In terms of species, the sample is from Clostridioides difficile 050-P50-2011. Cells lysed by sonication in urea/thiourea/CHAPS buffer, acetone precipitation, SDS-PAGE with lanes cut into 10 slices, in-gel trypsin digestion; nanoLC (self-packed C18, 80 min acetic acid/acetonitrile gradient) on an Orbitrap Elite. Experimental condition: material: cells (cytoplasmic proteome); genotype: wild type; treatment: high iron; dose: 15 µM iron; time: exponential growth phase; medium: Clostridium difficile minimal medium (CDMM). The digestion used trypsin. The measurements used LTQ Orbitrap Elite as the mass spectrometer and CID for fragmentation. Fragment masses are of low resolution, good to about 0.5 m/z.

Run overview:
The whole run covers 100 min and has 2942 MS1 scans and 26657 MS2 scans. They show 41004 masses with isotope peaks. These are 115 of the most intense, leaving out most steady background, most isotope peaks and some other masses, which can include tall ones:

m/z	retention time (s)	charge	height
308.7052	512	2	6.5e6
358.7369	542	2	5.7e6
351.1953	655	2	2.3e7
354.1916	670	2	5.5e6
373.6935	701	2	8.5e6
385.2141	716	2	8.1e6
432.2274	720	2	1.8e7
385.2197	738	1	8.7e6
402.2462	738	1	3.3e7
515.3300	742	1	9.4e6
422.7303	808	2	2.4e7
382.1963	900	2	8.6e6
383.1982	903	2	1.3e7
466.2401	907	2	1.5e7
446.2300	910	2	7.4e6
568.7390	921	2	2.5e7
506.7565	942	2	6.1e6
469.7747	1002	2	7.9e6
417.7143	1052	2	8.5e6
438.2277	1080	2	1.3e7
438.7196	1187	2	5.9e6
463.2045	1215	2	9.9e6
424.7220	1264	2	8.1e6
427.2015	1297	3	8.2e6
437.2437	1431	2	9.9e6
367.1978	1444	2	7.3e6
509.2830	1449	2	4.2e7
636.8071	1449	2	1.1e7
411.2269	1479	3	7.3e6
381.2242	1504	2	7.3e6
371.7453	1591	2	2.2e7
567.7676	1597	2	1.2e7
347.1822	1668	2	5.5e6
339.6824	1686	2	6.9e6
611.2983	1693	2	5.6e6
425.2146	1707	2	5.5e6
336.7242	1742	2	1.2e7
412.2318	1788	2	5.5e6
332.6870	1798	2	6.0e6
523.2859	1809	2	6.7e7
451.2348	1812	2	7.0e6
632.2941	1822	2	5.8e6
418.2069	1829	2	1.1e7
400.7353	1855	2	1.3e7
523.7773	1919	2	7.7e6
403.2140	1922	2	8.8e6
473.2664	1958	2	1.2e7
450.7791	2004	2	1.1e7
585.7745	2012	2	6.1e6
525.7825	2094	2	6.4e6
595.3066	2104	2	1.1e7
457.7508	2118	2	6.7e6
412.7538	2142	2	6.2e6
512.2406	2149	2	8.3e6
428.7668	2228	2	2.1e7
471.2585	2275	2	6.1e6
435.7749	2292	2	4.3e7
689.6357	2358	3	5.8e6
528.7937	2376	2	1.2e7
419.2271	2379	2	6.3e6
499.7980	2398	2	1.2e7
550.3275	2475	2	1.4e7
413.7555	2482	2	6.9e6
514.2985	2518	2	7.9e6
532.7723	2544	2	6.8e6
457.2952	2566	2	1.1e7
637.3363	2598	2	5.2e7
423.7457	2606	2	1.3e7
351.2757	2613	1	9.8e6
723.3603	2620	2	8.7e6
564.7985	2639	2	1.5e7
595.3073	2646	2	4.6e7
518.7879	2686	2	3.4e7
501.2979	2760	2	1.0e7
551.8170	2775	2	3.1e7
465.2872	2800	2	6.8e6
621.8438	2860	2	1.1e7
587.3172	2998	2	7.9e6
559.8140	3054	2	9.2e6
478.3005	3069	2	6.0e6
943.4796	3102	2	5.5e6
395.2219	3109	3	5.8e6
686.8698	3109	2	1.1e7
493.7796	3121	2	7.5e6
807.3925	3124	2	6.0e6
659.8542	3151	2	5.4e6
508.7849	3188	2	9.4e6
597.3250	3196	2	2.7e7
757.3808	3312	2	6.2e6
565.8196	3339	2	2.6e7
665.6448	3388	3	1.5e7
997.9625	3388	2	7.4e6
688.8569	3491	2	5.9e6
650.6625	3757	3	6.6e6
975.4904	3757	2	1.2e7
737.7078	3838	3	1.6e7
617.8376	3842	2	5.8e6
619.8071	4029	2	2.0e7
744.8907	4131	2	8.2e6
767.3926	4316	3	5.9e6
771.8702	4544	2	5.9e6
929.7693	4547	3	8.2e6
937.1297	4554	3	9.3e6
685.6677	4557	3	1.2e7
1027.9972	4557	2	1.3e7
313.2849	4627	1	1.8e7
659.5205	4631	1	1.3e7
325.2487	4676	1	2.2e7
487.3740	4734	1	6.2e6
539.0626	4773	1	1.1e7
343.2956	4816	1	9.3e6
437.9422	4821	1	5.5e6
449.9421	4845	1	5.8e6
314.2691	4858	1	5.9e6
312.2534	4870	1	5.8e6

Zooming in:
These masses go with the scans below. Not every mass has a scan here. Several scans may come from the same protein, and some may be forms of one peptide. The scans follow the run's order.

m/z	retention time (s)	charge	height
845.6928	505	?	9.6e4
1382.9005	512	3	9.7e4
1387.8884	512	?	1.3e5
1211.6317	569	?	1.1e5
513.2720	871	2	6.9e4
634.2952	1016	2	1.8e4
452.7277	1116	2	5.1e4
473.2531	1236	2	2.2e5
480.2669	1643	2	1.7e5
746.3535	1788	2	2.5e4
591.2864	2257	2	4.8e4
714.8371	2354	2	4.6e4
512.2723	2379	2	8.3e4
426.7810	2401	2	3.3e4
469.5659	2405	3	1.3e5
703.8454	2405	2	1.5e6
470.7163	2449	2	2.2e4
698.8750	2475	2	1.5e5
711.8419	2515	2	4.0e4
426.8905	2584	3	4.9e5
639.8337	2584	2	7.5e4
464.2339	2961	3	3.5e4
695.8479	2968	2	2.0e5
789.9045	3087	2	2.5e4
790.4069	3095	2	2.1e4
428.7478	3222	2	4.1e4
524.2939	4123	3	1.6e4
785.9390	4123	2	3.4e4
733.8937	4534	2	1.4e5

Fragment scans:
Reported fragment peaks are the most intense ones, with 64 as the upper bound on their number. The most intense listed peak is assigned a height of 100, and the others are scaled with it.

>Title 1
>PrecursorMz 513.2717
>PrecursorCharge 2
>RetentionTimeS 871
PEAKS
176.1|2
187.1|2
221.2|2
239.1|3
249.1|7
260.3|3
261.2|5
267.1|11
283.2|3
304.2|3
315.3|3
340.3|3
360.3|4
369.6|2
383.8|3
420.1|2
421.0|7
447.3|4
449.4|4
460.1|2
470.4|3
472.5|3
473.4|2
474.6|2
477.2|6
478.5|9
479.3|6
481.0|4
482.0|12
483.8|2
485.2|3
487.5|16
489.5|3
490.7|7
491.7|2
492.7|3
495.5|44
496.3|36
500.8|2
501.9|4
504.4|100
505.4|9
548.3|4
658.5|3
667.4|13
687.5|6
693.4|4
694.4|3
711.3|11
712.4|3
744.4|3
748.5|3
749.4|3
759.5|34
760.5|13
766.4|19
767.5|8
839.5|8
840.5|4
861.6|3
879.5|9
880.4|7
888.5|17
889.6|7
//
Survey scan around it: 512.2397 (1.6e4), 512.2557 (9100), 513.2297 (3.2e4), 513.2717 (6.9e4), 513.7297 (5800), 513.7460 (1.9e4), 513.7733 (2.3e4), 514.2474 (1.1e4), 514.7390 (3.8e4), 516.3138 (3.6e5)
Sequences that fit: {"HETNANVIK": "99%"}
Protein: N-acetylmuramoyl-L-alanine amidase,autolysin (lytC_6, A0A069AIN2)
Labelled peaks:
239.1 a2
249.1 b2-H2O
260.3 y2
267.1 b2
340.3 a3
504.4 p-H2O^2
658.5 y6
667.4 b6
759.5 y7
760.5 y7 iso1
766.4 b7
767.5 b7 iso1
879.5 b8
888.5 y8
889.6 y8 iso1

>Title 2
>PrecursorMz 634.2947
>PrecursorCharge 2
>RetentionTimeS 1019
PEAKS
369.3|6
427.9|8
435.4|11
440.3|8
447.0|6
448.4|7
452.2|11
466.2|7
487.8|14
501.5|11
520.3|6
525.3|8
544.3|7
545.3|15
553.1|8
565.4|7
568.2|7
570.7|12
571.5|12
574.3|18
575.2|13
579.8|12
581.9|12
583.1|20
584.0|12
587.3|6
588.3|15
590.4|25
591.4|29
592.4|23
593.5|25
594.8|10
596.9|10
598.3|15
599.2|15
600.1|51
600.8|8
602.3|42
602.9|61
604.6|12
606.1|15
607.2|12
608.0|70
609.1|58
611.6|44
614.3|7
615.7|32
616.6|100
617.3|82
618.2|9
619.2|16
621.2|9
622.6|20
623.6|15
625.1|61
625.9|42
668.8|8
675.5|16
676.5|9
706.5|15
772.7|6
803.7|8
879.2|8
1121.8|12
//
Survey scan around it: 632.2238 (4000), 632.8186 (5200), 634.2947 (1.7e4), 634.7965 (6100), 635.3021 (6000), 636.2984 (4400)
Sequences that fit: {"SDM[+15.9949]DKLNTAEK": "98%"}
Protein: N-acetylmuramoyl-L-alanine amidase,autolysin (lytC_6, A0A069AIN2)
Labelled peaks:
448.4 y4
544.3 y5-H2O
565.4 a5
593.5 b5
625.1 p-H2O^2
675.5 y6
676.5 y6 iso1
706.5 b6
803.7 y7
1121.8 b10

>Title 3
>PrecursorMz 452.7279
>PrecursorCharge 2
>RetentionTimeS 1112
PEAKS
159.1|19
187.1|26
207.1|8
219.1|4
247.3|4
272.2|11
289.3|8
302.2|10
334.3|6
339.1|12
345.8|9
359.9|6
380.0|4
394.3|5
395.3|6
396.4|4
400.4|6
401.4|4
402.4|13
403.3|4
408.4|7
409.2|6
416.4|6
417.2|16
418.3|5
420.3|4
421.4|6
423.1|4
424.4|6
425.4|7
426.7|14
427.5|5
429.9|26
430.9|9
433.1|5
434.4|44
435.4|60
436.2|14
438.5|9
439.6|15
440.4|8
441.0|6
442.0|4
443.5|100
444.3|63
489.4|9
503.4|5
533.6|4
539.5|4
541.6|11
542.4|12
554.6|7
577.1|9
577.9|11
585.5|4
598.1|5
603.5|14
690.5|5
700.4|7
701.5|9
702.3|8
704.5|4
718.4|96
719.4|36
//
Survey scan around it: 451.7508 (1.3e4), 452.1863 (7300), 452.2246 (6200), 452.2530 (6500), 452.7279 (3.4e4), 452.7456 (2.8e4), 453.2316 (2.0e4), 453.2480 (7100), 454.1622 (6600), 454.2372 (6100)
Sequences that fit: {"SVDNSLNR": "99%"}
Protein: M20 family metallopeptidase (KRQ00_001503, A0A9P3YQD9)
Labelled peaks:
159.1 a2
187.1 b2
272.2 y2-NH3
289.3 y2
302.2 b3
402.4 y3
403.3 y3 iso1
416.4 b4
443.5 p-H2O^2
489.4 y4
503.4 b5
603.5 y5
700.4 y6-H2O
701.5 y6-NH3
718.4 y6
719.4 y6 iso1

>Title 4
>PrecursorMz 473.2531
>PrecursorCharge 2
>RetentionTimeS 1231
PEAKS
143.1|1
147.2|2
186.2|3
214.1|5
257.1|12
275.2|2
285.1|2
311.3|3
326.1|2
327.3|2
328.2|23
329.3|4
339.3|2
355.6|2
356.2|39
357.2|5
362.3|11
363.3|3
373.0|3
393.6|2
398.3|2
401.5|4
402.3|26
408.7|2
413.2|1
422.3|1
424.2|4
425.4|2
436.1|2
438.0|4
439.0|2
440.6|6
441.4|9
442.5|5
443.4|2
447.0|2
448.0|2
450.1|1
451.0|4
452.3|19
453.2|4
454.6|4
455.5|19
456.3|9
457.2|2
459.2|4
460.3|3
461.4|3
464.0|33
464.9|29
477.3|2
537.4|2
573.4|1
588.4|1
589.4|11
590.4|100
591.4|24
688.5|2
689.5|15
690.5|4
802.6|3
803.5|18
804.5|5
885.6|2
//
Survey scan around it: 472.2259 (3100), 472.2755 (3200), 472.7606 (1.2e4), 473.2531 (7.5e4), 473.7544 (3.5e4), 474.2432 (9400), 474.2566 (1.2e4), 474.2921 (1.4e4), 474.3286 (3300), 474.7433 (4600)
Sequences that fit: {"AANVLN[+0.9840]SGAK": "95%"}
Protein: Ion-translocating oxidoreductase complex subunit B (rnfB, Q18B01)
Labelled peaks:
147.2 y1
257.1 b3
275.2 y3
328.2 a4
356.2 b4
357.2 b4 iso1
362.3 y4
363.3 y4 iso1
402.3 y8^2
441.4 a5
452.3 b5-NH3
453.2 b5-NH3 iso1
459.2 y5-H2O
464.0 p-H2O^2
590.4 y6
591.4 y6 iso1
689.5 y7
690.5 y7 iso1
803.5 y8
804.5 y8 iso1

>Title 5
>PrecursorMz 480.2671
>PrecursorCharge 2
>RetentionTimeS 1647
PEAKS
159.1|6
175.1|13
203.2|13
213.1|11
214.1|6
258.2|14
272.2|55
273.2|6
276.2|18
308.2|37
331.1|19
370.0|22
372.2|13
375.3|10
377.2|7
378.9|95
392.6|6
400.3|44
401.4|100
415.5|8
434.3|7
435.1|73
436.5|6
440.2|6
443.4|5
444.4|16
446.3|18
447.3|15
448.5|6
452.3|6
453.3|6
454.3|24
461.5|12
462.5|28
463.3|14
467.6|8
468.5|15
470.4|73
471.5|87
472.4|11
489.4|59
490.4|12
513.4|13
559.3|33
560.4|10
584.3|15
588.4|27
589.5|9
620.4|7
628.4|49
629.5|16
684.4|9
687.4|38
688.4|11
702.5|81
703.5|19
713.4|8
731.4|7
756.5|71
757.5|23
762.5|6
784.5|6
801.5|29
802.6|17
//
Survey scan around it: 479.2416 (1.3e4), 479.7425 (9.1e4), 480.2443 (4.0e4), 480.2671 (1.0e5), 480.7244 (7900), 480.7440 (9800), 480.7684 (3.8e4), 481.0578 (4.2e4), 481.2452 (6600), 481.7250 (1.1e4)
Sequences that fit: {"SAVNVNVTR": "99%"}
Protein: N-acetylmuramoyl-L-alanine amidase,autolysin (lytC_6, A0A069AIN2)
Labelled peaks:
159.1 b2
175.1 y1
258.2 b3
276.2 y2
372.2 b4
375.3 y3
401.4 y7^2
454.3 b5-NH3
471.5 p-H2O^2
489.4 y4
490.4 y4 iso1
588.4 y5
589.5 y5 iso1
684.4 b7
702.5 y6
703.5 y6 iso1
784.5 y7-NH3
801.5 y7
802.6 y7 iso1

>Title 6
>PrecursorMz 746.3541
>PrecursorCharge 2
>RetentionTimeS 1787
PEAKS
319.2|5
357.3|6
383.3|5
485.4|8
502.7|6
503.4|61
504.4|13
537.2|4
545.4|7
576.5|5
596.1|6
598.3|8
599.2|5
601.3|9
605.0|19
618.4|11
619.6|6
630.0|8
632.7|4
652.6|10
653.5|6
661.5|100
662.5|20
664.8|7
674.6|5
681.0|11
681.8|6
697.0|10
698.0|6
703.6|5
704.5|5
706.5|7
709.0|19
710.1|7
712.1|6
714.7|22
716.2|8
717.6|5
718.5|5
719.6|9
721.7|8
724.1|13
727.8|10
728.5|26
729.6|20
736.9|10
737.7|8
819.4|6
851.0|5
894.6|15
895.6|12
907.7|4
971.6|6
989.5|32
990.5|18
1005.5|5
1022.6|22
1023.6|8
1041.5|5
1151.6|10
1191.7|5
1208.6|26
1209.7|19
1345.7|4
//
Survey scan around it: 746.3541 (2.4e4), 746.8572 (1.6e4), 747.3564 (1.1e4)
Sequences that fit: {"VAIGEQM[+15.9949]EDPSTAK": "99%"}
Protein: DNA mismatch repair protein MutS (mutS, Q187T6)
Labelled peaks:
319.2 y3
485.4 y5-H2O
503.4 y5
504.4 y5 iso1
576.5 y10^2
598.3 b6
601.3 y6-NH3
605.0 y11^2
618.4 y6
652.6 y12-H2O^2
661.5 y12^2
697.0 y13^2
717.6 a7
728.5 b7-NH3
894.6 y8
971.6 b9-H2O
989.5 b9
990.5 b9 iso1
1005.5 y9-NH3
1022.6 y9
1023.6 y9 iso1
1151.6 y10
1208.6 y11
1209.7 y11 iso1
1345.7 b13

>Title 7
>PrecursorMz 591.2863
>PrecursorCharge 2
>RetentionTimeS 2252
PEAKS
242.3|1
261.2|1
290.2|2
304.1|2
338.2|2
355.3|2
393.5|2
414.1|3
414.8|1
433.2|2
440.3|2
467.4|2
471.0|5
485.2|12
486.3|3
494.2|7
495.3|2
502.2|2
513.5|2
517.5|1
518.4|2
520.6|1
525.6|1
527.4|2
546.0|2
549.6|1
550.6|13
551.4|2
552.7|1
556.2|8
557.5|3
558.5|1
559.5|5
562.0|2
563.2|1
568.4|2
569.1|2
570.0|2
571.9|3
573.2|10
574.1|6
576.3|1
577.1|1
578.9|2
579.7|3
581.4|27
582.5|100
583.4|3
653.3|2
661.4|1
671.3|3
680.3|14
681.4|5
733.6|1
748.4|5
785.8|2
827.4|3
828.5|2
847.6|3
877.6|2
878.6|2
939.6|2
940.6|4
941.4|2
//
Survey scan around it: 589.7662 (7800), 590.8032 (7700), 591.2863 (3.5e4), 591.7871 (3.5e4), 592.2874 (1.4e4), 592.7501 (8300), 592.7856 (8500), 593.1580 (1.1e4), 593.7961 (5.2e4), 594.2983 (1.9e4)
Sequences that fit: {"QLLM[+15.9949]VSGM[+15.9949]DR": "99%"}
Protein: Aspartate--tRNA ligase (aspS, Q183H4)
Labelled peaks:
338.2 b3-NH3
355.3 b3
471.0 y8^2
485.2 b4-NH3
486.3 b4-NH3 iso1
494.2 y4
495.3 y4 iso1
527.4 y9^2
581.4 y5
582.5 p-H2O^2
671.3 b6-NH3
680.3 y6
681.4 y6 iso1
827.4 y7
828.5 y7 iso1
940.6 y8
941.4 y8 iso1

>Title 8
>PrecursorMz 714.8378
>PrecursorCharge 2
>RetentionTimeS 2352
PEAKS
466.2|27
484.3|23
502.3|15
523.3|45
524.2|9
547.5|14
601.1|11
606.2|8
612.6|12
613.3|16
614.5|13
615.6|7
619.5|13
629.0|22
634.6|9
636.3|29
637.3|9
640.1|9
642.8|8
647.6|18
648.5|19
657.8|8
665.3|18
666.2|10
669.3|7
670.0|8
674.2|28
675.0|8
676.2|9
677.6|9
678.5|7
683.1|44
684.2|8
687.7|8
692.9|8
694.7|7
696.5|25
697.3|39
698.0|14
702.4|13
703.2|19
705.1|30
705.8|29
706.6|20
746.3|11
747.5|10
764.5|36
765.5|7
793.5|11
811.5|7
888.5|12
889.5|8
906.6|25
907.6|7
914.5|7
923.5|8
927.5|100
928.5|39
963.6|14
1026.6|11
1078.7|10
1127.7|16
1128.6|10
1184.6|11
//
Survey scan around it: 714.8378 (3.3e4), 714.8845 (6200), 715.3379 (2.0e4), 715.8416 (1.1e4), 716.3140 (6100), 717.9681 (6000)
Sequences that fit: {"TAETVYQIGDGM[+15.9949]K": "99%"}
Protein: N-acetylmuramoyl-L-alanine amidase,autolysin (lytC_6, A0A069AIN2)
Labelled peaks:
466.2 y4
484.3 b5-H2O
502.3 b5
523.3 y5
524.2 y5 iso1
629.0 y11^2
636.3 y6
637.3 y6 iso1
665.3 b6
666.2 b6 iso1
705.8 p-H2O^2
764.5 y7
793.5 b7
888.5 b8-H2O
906.6 b8
907.6 b8 iso1
927.5 y8
928.5 y8 iso1
963.6 b9
1026.6 y9
1078.7 b10
1127.7 y10
1128.6 y10 iso1

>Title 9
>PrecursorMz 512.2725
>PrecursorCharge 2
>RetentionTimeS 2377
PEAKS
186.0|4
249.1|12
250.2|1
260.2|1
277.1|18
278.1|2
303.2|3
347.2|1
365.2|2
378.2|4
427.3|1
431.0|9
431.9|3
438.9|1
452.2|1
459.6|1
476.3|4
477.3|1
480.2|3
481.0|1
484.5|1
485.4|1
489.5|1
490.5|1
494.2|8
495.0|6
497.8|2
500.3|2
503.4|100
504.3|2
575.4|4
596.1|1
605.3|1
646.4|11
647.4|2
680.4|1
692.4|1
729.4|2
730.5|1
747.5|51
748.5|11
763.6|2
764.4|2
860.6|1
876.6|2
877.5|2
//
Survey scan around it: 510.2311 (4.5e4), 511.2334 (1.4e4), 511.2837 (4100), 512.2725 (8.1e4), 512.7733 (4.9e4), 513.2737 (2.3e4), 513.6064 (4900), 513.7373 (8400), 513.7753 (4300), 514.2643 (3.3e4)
Sequences that fit: {"FETAVEISK": "98%"}
Protein: N-acetylmuramoyl-L-alanine amidase,autolysin (lytC_6, A0A069AIN2)
Labelled peaks:
249.1 a2
277.1 b2
378.2 b3
476.3 y4
477.3 y4 iso1
503.4 p-H2O^2
575.4 y5
646.4 y6
647.4 y6 iso1
729.4 y7-H2O
747.5 y7
748.5 y7 iso1
876.6 y8

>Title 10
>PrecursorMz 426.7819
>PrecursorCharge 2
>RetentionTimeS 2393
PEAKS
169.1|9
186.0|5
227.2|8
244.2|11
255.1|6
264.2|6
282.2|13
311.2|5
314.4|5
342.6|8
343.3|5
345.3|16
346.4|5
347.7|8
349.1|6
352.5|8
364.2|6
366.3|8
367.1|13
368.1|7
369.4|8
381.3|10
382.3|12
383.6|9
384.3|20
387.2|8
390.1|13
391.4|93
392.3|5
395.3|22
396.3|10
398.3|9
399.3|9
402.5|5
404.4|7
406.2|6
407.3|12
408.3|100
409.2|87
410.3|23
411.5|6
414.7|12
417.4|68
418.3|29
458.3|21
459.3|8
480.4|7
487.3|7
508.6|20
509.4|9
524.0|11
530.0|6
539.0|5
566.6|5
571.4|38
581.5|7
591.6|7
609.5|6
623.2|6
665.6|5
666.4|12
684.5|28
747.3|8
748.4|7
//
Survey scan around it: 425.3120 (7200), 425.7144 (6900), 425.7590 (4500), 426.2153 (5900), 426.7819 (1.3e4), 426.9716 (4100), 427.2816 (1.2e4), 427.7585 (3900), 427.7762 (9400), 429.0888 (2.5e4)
Sequences that fit: {"APILITPK": "99%"}
Protein: N-acetylmuramoyl-L-alanine amidase,autolysin (lytC_6, A0A069AIN2)
Labelled peaks:
169.1 b2
227.2 y2-NH3
244.2 y2
264.2 b3-H2O
282.2 b3
345.3 y3
391.4 y7^2
395.3 b4
417.4 p-H2O^2
458.3 y4
459.3 y4 iso1
480.4 a5
571.4 y5
581.5 a6
609.5 b6
684.5 y6

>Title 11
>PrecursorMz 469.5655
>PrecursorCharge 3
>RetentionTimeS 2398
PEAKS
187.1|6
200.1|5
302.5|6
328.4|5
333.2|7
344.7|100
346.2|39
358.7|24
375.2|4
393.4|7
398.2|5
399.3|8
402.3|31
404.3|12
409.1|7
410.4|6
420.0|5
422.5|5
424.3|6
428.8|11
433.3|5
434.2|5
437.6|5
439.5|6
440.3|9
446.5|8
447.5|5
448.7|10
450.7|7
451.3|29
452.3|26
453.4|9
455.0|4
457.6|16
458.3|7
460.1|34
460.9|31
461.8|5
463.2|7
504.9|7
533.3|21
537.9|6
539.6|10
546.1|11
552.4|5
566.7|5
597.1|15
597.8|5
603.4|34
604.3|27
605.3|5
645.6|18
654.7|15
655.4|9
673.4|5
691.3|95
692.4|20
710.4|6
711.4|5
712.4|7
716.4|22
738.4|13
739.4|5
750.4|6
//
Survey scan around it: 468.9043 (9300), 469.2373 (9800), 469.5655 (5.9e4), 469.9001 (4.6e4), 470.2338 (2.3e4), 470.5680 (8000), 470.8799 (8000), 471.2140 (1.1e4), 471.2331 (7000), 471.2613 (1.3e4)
Sequences that fit: {"VGEIM[+15.9949]GISAEAGEK": "99%"}
Protein: Ion-translocating oxidoreductase complex subunit B (rnfB, Q18B01)
Labelled peaks:
333.2 y3
346.2 y7^2
358.7 b7^2
399.3 b4
402.3 b8^2
404.3 y4
428.8 b9-H2O^2
504.9 y10^2
533.3 y5
603.4 b6
604.3 y6
605.3 y6 iso1
654.7 y13^2
691.3 y7
692.4 y7 iso1
716.4 b7

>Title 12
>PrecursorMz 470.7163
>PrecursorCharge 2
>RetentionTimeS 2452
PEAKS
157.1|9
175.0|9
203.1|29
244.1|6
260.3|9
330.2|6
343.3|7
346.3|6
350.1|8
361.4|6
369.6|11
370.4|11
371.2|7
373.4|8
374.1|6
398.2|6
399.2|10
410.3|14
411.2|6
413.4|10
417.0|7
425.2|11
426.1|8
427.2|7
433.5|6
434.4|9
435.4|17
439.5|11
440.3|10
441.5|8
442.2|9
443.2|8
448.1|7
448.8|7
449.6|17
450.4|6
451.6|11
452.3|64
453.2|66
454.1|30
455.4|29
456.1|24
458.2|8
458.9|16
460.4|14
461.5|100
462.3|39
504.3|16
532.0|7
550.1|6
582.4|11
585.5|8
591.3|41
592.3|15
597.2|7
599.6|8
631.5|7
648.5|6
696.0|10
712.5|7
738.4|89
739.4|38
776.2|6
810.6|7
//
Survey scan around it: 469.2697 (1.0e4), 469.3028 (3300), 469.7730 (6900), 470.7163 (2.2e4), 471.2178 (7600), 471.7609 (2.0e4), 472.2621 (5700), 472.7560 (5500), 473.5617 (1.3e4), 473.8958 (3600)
Sequences that fit: {"SDFSDELK": "98%"}
Protein: DNA mismatch repair protein MutS (mutS, Q187T6)
Labelled peaks:
175.0 a2
203.1 b2
260.3 y2
350.1 b3
461.5 p-H2O^2
504.3 y4
591.3 y5
592.3 y5 iso1
738.4 y6
739.4 y6 iso1

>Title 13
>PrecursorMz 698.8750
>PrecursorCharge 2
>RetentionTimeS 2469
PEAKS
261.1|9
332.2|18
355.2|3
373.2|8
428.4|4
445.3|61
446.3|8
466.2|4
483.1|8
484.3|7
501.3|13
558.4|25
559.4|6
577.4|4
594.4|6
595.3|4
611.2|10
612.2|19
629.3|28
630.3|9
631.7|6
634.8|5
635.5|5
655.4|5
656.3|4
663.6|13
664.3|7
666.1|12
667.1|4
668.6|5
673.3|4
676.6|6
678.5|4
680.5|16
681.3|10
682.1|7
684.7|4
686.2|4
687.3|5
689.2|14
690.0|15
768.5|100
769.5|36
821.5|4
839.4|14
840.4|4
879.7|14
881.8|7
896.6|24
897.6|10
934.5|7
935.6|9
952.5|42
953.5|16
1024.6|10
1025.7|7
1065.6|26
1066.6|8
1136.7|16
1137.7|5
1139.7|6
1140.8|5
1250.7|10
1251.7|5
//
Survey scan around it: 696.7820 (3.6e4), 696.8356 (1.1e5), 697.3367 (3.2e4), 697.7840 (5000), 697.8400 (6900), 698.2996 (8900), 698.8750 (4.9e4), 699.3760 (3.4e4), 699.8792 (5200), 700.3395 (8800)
Sequences that fit: {"AGEDQQPIILANK": "99%"}
Protein: N-acetylmuramoyl-L-alanine amidase,autolysin (lytC_6, A0A069AIN2)
Labelled peaks:
261.1 y2
332.2 y3
355.2 b4-H2O
373.2 b4
428.4 y4-NH3
445.3 y4
446.3 y4 iso1
483.1 b5-H2O
501.3 b5
558.4 y5
559.4 y5 iso1
611.2 b6-H2O
612.2 b6-NH3
629.3 b6
630.3 b6 iso1
663.6 y12^2
690.0 p-H2O^2
768.5 y7
769.5 y7 iso1
821.5 b8-H2O
839.4 b8
840.4 b8 iso1
896.6 y8
897.6 y8 iso1
934.5 b9-H2O
935.6 b9-NH3
952.5 b9
953.5 b9 iso1
1024.6 y9
1025.7 y9 iso1
1065.6 b10
1066.6 b10 iso1
1136.7 b11
1137.7 b11 iso1
1139.7 y10
1140.8 y10 iso1
1250.7 b12

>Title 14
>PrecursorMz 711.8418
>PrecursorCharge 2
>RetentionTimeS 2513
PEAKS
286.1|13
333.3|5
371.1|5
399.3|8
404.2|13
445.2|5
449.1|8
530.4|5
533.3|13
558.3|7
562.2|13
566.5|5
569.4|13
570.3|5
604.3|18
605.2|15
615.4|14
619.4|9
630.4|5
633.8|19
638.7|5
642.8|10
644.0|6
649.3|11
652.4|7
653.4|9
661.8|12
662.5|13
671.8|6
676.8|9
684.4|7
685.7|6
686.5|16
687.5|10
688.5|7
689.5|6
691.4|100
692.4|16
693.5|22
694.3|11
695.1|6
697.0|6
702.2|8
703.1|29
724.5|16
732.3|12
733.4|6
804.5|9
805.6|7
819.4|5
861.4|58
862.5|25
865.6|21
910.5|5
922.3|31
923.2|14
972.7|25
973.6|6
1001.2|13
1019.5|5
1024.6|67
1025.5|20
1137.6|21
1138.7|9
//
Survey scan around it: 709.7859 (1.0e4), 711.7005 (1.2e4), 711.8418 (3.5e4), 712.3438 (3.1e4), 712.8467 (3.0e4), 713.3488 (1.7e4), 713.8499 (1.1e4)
Relative to scan 11, this peptide measures about 15.99 Da heavier. Recurring here: that scan's b4, y3, y4, y5, y6 and y7. Moved by the same mass, divided by the ion's charge: that scan's b6 to 619.4, b7 to 732.3, y13^2 to 662.5.
Sequences that fit: {"VGEIM[+31.9898]GISAEAGEK": "90%"}
Protein: Ion-translocating oxidoreductase complex subunit B (rnfB, Q18B01)
Labelled peaks:
286.1 b3
333.3 y3
399.3 b4
404.2 y4
533.3 y5
562.2 b5
569.4 y11^2
604.3 y6
619.4 b6
633.8 y12^2
662.5 y13^2
691.4 y7
692.4 y7 iso1
703.1 p-H2O^2
732.3 b7
733.4 b7 iso1
804.5 y8
819.4 b8
861.4 y9
862.5 y9 iso1
1019.5 b10
1024.6 y10
1025.5 y10 iso1
1137.6 y11
1138.7 y11 iso1

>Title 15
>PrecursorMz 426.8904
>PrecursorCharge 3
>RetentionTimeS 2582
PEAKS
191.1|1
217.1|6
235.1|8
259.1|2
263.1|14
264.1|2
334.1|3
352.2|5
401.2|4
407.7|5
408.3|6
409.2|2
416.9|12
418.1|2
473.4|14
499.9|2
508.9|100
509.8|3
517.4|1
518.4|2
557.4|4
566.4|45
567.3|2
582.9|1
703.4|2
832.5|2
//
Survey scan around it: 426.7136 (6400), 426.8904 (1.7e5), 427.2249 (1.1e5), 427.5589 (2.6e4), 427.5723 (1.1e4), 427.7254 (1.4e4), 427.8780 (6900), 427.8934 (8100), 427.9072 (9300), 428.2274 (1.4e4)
Sequences that fit: {"FDAIEGELKEK": "99%"}
Protein: Ion-translocating oxidoreductase complex subunit B (rnfB, Q18B01)
Labelled peaks:
235.1 a2
263.1 b2
334.1 b3
352.2 y6^2
407.7 y7-H2O^2
416.9 y7^2
473.4 y8^2
508.9 y9^2
517.4 y4
557.4 y10-H2O^2
566.4 y10^2
703.4 y6
832.5 y7

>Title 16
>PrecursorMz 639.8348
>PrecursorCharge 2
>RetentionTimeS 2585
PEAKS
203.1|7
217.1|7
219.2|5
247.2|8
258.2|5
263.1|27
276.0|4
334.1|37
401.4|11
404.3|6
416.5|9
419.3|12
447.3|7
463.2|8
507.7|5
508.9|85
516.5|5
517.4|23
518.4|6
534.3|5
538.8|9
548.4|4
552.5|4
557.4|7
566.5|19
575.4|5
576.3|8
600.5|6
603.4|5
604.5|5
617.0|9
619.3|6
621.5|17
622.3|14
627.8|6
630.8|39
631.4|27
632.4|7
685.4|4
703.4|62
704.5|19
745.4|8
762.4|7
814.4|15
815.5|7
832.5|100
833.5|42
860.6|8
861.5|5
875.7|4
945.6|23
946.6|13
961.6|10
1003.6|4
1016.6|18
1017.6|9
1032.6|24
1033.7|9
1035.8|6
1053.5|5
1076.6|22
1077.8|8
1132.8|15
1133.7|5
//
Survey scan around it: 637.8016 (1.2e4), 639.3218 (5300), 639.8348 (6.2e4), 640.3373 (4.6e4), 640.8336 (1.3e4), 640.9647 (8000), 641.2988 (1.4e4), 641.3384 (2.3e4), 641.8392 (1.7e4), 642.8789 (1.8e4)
The same neutral mass as scan 15, at another charge and at about the same time. Recurring here: that scan's b2, b3, y4, y6, y7, y9^2 and y10^2.
Sequences that fit: {"FDAIEGELKEK": "99%"}
Protein: Ion-translocating oxidoreductase complex subunit B (rnfB, Q18B01)
Labelled peaks:
258.2 y2-H2O
263.1 b2
334.1 b3
404.3 y3
419.3 a4
447.3 b4
508.9 y9^2
517.4 y4
518.4 y4 iso1
566.5 y10^2
576.3 b5
630.8 p-H2O^2
685.4 y6-H2O
703.4 y6
704.5 y6 iso1
762.4 b7
814.4 y7-H2O
832.5 y7
833.5 y7 iso1
945.6 y8
946.6 y8 iso1
1003.6 b9
1016.6 y9
1017.6 y9 iso1

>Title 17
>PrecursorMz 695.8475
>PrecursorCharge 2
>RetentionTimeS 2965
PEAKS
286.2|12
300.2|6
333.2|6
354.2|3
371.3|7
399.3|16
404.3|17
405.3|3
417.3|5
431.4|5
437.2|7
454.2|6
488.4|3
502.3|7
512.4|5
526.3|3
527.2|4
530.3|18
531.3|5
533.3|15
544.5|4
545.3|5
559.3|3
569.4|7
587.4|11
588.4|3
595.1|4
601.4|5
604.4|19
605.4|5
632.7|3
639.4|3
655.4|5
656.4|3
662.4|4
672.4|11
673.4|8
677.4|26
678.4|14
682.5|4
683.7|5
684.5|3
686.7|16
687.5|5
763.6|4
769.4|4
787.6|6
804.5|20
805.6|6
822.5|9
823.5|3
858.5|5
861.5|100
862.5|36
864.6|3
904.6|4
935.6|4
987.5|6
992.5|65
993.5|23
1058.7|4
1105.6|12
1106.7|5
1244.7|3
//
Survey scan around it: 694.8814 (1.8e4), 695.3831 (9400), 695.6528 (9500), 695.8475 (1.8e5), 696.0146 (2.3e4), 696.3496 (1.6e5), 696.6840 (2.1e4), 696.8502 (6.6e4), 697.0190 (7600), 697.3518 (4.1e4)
Against scan 11, this peptide measures about 15.99 Da lighter. Shared peaks include that scan's b4, y3, y4, y5 and y6. Shifted by that mass: that scan's b6 to 587.4.
Sequences that fit: {"VGEIMGISAEAGEK": "99%"}
Protein: Ion-translocating oxidoreductase complex subunit B (rnfB, Q18B01)
Labelled peaks:
286.2 b3
333.2 y3
371.3 a4
399.3 b4
404.3 y4
405.3 y4 iso1
431.4 y9^2
502.3 a5
512.4 b5-H2O
530.3 b5
531.3 b5 iso1
533.3 y5
559.3 a6
569.4 b6-H2O
587.4 b6
588.4 b6 iso1
604.4 y6
605.4 y6 iso1
672.4 a7
686.7 p-H2O^2
769.4 b8-H2O
804.5 y8
805.6 y8 iso1
858.5 b9
861.5 y9
862.5 y9 iso1
987.5 b10
992.5 y10
993.5 y10 iso1
1058.7 b11
1105.6 y11
1106.7 y11 iso1
1244.7 b13

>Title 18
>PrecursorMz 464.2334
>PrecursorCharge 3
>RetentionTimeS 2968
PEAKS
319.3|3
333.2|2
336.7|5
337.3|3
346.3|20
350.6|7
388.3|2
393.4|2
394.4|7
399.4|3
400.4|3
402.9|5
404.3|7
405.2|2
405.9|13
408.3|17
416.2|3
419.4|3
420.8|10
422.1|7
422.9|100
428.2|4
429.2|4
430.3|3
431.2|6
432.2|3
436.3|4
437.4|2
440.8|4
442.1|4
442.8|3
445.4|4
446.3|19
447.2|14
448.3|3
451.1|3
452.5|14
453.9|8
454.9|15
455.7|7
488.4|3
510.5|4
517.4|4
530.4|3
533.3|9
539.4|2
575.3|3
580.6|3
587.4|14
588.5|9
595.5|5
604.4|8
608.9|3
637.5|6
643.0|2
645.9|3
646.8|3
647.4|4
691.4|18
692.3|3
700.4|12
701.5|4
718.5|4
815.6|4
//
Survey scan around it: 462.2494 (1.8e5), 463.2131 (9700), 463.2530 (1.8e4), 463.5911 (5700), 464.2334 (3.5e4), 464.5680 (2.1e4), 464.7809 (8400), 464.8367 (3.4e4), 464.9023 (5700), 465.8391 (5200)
Same neutral mass as scan 17, at another charge and at about the same time. Recurring here: that scan's b4, b5, b6, y3, y4, y5 and y6.
Sequences that fit: {"VGEIMGISAEAGEK": "99%"}
Protein: Ion-translocating oxidoreductase complex subunit B (rnfB, Q18B01)
Labelled peaks:
333.2 y3
346.3 y7^2
399.4 b4
404.3 y4
405.2 y4 iso1
420.8 b9-H2O^2
530.4 b5
533.3 y5
587.4 b6
604.4 y6
691.4 y7
692.3 y7 iso1
700.4 b7
701.5 b7 iso1

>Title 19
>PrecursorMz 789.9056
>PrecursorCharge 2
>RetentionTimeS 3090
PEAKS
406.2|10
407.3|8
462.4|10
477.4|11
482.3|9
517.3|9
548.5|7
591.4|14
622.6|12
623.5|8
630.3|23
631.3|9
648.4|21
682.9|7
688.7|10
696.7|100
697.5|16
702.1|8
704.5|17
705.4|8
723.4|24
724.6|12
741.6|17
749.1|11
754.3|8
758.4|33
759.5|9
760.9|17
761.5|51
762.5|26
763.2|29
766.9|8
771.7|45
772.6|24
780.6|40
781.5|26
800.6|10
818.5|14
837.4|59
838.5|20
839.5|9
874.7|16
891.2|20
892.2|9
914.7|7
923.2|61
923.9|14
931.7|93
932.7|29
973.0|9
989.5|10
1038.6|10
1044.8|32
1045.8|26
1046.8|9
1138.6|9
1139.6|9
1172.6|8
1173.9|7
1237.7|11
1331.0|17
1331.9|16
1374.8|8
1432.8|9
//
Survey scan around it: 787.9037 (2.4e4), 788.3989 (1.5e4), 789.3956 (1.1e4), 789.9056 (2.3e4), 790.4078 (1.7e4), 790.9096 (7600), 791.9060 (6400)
Sequences that fit: {"TM[+15.9949]GTQIGIGIEDTVK": "99%"}
Protein: N-acetylmuramoyl-L-alanine amidase,autolysin (lytC_6, A0A069AIN2)
Labelled peaks:
407.3 b4
462.4 y4
517.3 b5-H2O
591.4 y5
630.3 b6-H2O
631.3 b6-H2O iso1
648.4 b6
704.5 y6
761.5 y7
762.5 y7 iso1
780.6 p-H2O^2
800.6 b8-H2O
818.5 b8
874.7 y8
914.7 y9-NH3
931.7 y9
932.7 y9 iso1
1044.8 y10
1045.8 y10 iso1
1331.0 y13
1331.9 y13 iso1
1432.8 b14

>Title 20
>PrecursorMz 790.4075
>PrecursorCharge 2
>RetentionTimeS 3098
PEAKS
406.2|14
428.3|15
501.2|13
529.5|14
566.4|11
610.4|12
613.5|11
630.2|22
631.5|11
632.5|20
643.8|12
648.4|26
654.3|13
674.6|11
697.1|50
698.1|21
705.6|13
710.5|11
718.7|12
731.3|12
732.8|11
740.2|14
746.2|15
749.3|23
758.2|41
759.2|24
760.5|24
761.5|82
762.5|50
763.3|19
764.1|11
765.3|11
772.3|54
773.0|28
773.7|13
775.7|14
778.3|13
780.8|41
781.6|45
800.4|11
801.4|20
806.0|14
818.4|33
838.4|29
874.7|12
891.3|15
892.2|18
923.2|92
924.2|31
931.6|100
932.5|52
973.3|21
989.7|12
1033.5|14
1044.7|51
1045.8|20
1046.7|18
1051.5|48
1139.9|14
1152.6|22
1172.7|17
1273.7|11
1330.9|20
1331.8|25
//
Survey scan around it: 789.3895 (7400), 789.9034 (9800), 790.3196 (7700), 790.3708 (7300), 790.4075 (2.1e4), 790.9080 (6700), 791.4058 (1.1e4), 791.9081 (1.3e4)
Sequences that fit: {"TM[+15.9949]GTQIGIGIEDTVK picked at isotope +1": "99%"}
Protein: N-acetylmuramoyl-L-alanine amidase,autolysin (lytC_6, A0A069AIN2)
Labelled peaks:
648.4 b6
761.5 y7
762.5 y7 iso1
780.8 p-H2O^2
800.4 b8-H2O
801.4 b8-NH3
818.4 b8
874.7 y8
931.6 y9
932.5 y9 iso1
1044.7 y10
1045.8 y10 iso1
1172.7 y11
1273.7 y12
1330.9 y13

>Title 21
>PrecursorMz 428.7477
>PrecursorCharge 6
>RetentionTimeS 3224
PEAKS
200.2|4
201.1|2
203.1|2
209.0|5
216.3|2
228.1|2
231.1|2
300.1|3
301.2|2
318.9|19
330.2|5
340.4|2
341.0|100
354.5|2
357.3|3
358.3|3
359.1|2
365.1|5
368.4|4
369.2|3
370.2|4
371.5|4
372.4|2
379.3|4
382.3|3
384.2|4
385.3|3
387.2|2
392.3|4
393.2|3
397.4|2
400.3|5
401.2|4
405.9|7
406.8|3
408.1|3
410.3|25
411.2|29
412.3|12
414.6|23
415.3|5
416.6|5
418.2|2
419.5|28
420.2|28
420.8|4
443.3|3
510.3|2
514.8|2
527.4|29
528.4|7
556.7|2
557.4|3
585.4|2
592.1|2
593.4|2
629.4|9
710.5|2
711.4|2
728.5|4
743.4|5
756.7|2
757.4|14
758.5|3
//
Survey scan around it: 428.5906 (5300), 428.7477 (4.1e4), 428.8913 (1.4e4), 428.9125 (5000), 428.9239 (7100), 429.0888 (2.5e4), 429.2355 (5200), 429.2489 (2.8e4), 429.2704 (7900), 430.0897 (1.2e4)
Sequences that fit: not identified

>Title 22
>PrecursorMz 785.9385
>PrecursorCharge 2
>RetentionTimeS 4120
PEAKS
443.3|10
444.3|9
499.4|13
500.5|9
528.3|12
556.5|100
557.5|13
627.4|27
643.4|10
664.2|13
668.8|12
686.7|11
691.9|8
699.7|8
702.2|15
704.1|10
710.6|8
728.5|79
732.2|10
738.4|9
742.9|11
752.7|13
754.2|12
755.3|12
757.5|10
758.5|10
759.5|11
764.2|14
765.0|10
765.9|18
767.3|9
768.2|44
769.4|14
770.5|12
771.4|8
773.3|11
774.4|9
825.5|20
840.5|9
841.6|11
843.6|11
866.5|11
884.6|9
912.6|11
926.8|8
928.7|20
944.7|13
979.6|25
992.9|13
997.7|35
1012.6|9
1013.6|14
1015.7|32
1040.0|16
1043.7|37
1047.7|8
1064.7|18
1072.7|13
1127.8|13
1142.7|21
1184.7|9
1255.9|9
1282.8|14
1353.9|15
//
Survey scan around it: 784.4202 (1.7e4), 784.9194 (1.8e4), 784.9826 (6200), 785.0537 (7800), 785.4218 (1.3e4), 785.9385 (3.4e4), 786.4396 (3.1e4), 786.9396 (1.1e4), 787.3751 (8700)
Sequences that fit: {"SDIIVDSITAGPLAAK": "99%"}
Protein: N-acetylmuramoyl-L-alanine amidase,autolysin (lytC_6, A0A069AIN2)
Labelled peaks:
499.4 y5
528.3 b5
556.5 y6
557.5 y6 iso1
627.4 y7
643.4 b6
728.5 y8
825.5 b8-H2O
841.6 y9
843.6 b8
928.7 y10
944.7 b9
997.7 b10-H2O
1015.7 b10
1043.7 y11
1072.7 b11
1142.7 y12
1255.9 y13
1282.8 b13
1353.9 b14

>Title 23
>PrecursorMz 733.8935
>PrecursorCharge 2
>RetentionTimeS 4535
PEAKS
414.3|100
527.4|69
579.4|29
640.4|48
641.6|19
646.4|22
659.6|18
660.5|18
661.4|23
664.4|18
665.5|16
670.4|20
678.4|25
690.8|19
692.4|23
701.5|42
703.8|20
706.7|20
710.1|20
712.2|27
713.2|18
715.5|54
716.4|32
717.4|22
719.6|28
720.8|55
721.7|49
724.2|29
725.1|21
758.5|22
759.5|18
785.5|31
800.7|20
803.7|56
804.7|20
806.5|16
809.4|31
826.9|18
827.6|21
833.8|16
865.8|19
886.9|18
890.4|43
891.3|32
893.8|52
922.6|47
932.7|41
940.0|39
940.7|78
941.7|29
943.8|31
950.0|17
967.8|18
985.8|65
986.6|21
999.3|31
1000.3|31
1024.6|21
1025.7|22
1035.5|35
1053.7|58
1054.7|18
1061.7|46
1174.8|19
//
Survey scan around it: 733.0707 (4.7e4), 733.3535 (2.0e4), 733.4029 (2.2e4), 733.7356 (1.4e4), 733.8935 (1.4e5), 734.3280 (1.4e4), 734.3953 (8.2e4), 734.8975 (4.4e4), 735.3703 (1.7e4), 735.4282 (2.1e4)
Sequences that fit: {"EYIEEYLLPGIK": "99%"}
Protein: Teichoic acid D-alanyltransferase (patA_2, A0A6N2YQ00)
Labelled peaks:
414.3 y4
527.4 y5
640.4 y6
641.6 y6 iso1
646.4 b5-H2O
664.4 b5
803.7 y7
804.7 y7 iso1
827.6 b6
932.7 y8
940.7 b7
941.7 b7 iso1
1053.7 b8
1054.7 b8 iso1
1061.7 y9
1174.8 y10

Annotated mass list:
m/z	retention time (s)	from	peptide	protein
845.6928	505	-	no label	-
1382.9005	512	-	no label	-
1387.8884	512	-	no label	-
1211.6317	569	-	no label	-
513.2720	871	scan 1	HETNANVIK	N-acetylmuramoyl-L-alanine amidase,autolysin (A0A069AIN2)
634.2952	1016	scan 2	SDM[+15.9949]DKLNTAEK	N-acetylmuramoyl-L-alanine amidase,autolysin (A0A069AIN2)
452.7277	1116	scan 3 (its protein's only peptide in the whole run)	SVDNSLNR	M20 family metallopeptidase (A0A9P3YQD9) (rests on one peptide)
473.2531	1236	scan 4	AANVLN[+0.9840]SGAK	rnfB
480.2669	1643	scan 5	SAVNVNVTR	N-acetylmuramoyl-L-alanine amidase,autolysin (A0A069AIN2)
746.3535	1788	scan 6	VAIGEQM[+15.9949]EDPSTAK	mutS
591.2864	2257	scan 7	QLLM[+15.9949]VSGM[+15.9949]DR	aspS
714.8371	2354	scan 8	TAETVYQIGDGM[+15.9949]K	N-acetylmuramoyl-L-alanine amidase,autolysin (A0A069AIN2)
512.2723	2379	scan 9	FETAVEISK	N-acetylmuramoyl-L-alanine amidase,autolysin (A0A069AIN2)
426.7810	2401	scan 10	APILITPK	N-acetylmuramoyl-L-alanine amidase,autolysin (A0A069AIN2)
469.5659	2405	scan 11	VGEIM[+15.9949]GISAEAGEK	rnfB
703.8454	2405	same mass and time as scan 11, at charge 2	VGEIM[+15.9949]GISAEAGEK	rnfB
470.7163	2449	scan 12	SDFSDELK	mutS
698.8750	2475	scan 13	AGEDQQPIILANK	N-acetylmuramoyl-L-alanine amidase,autolysin (A0A069AIN2)
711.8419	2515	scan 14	VGEIM[+31.9898]GISAEAGEK	rnfB
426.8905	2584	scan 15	FDAIEGELKEK	rnfB
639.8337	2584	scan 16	FDAIEGELKEK	rnfB
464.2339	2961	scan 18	VGEIMGISAEAGEK	rnfB
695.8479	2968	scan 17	VGEIMGISAEAGEK	rnfB
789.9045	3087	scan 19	TM[+15.9949]GTQIGIGIEDTVK	N-acetylmuramoyl-L-alanine amidase,autolysin (A0A069AIN2)
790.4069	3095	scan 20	TM[+15.9949]GTQIGIGIEDTVK picked at isotope +1	N-acetylmuramoyl-L-alanine amidase,autolysin (A0A069AIN2)
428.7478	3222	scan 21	no label	-
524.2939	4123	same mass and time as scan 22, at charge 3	SDIIVDSITAGPLAAK	N-acetylmuramoyl-L-alanine amidase,autolysin (A0A069AIN2)
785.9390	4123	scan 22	SDIIVDSITAGPLAAK	N-acetylmuramoyl-L-alanine amidase,autolysin (A0A069AIN2)
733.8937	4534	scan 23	EYIEEYLLPGIK	Teichoic acid D-alanyltransferase (A0A6N2YQ00)

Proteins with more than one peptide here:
- Scans 1, 2, 5, 8, 9, 10, 13, 19, 20 and 22: 9 peptides of N-acetylmuramoyl-L-alanine amidase,autolysin (lytC_6, A0A069AIN2). These scans cover residues 177-185, 263-271, 316-328, 383-391, 407-422, 425-432, 447-459, 647-657 and 660-674 of its 674 residues.
- Scans 4, 11, 14, 15, 16, 17 and 18: 3 peptides of Ion-translocating oxidoreductase complex subunit B (rnfB, Q18B01). These scans cover residues 86-99, 127-136 and 289-299 of its 325 residues.
- Scans 6 and 12: 2 peptides of DNA mismatch repair protein MutS (mutS, Q187T6). These scans cover residues 88-101 and 429-436 of its 947 residues.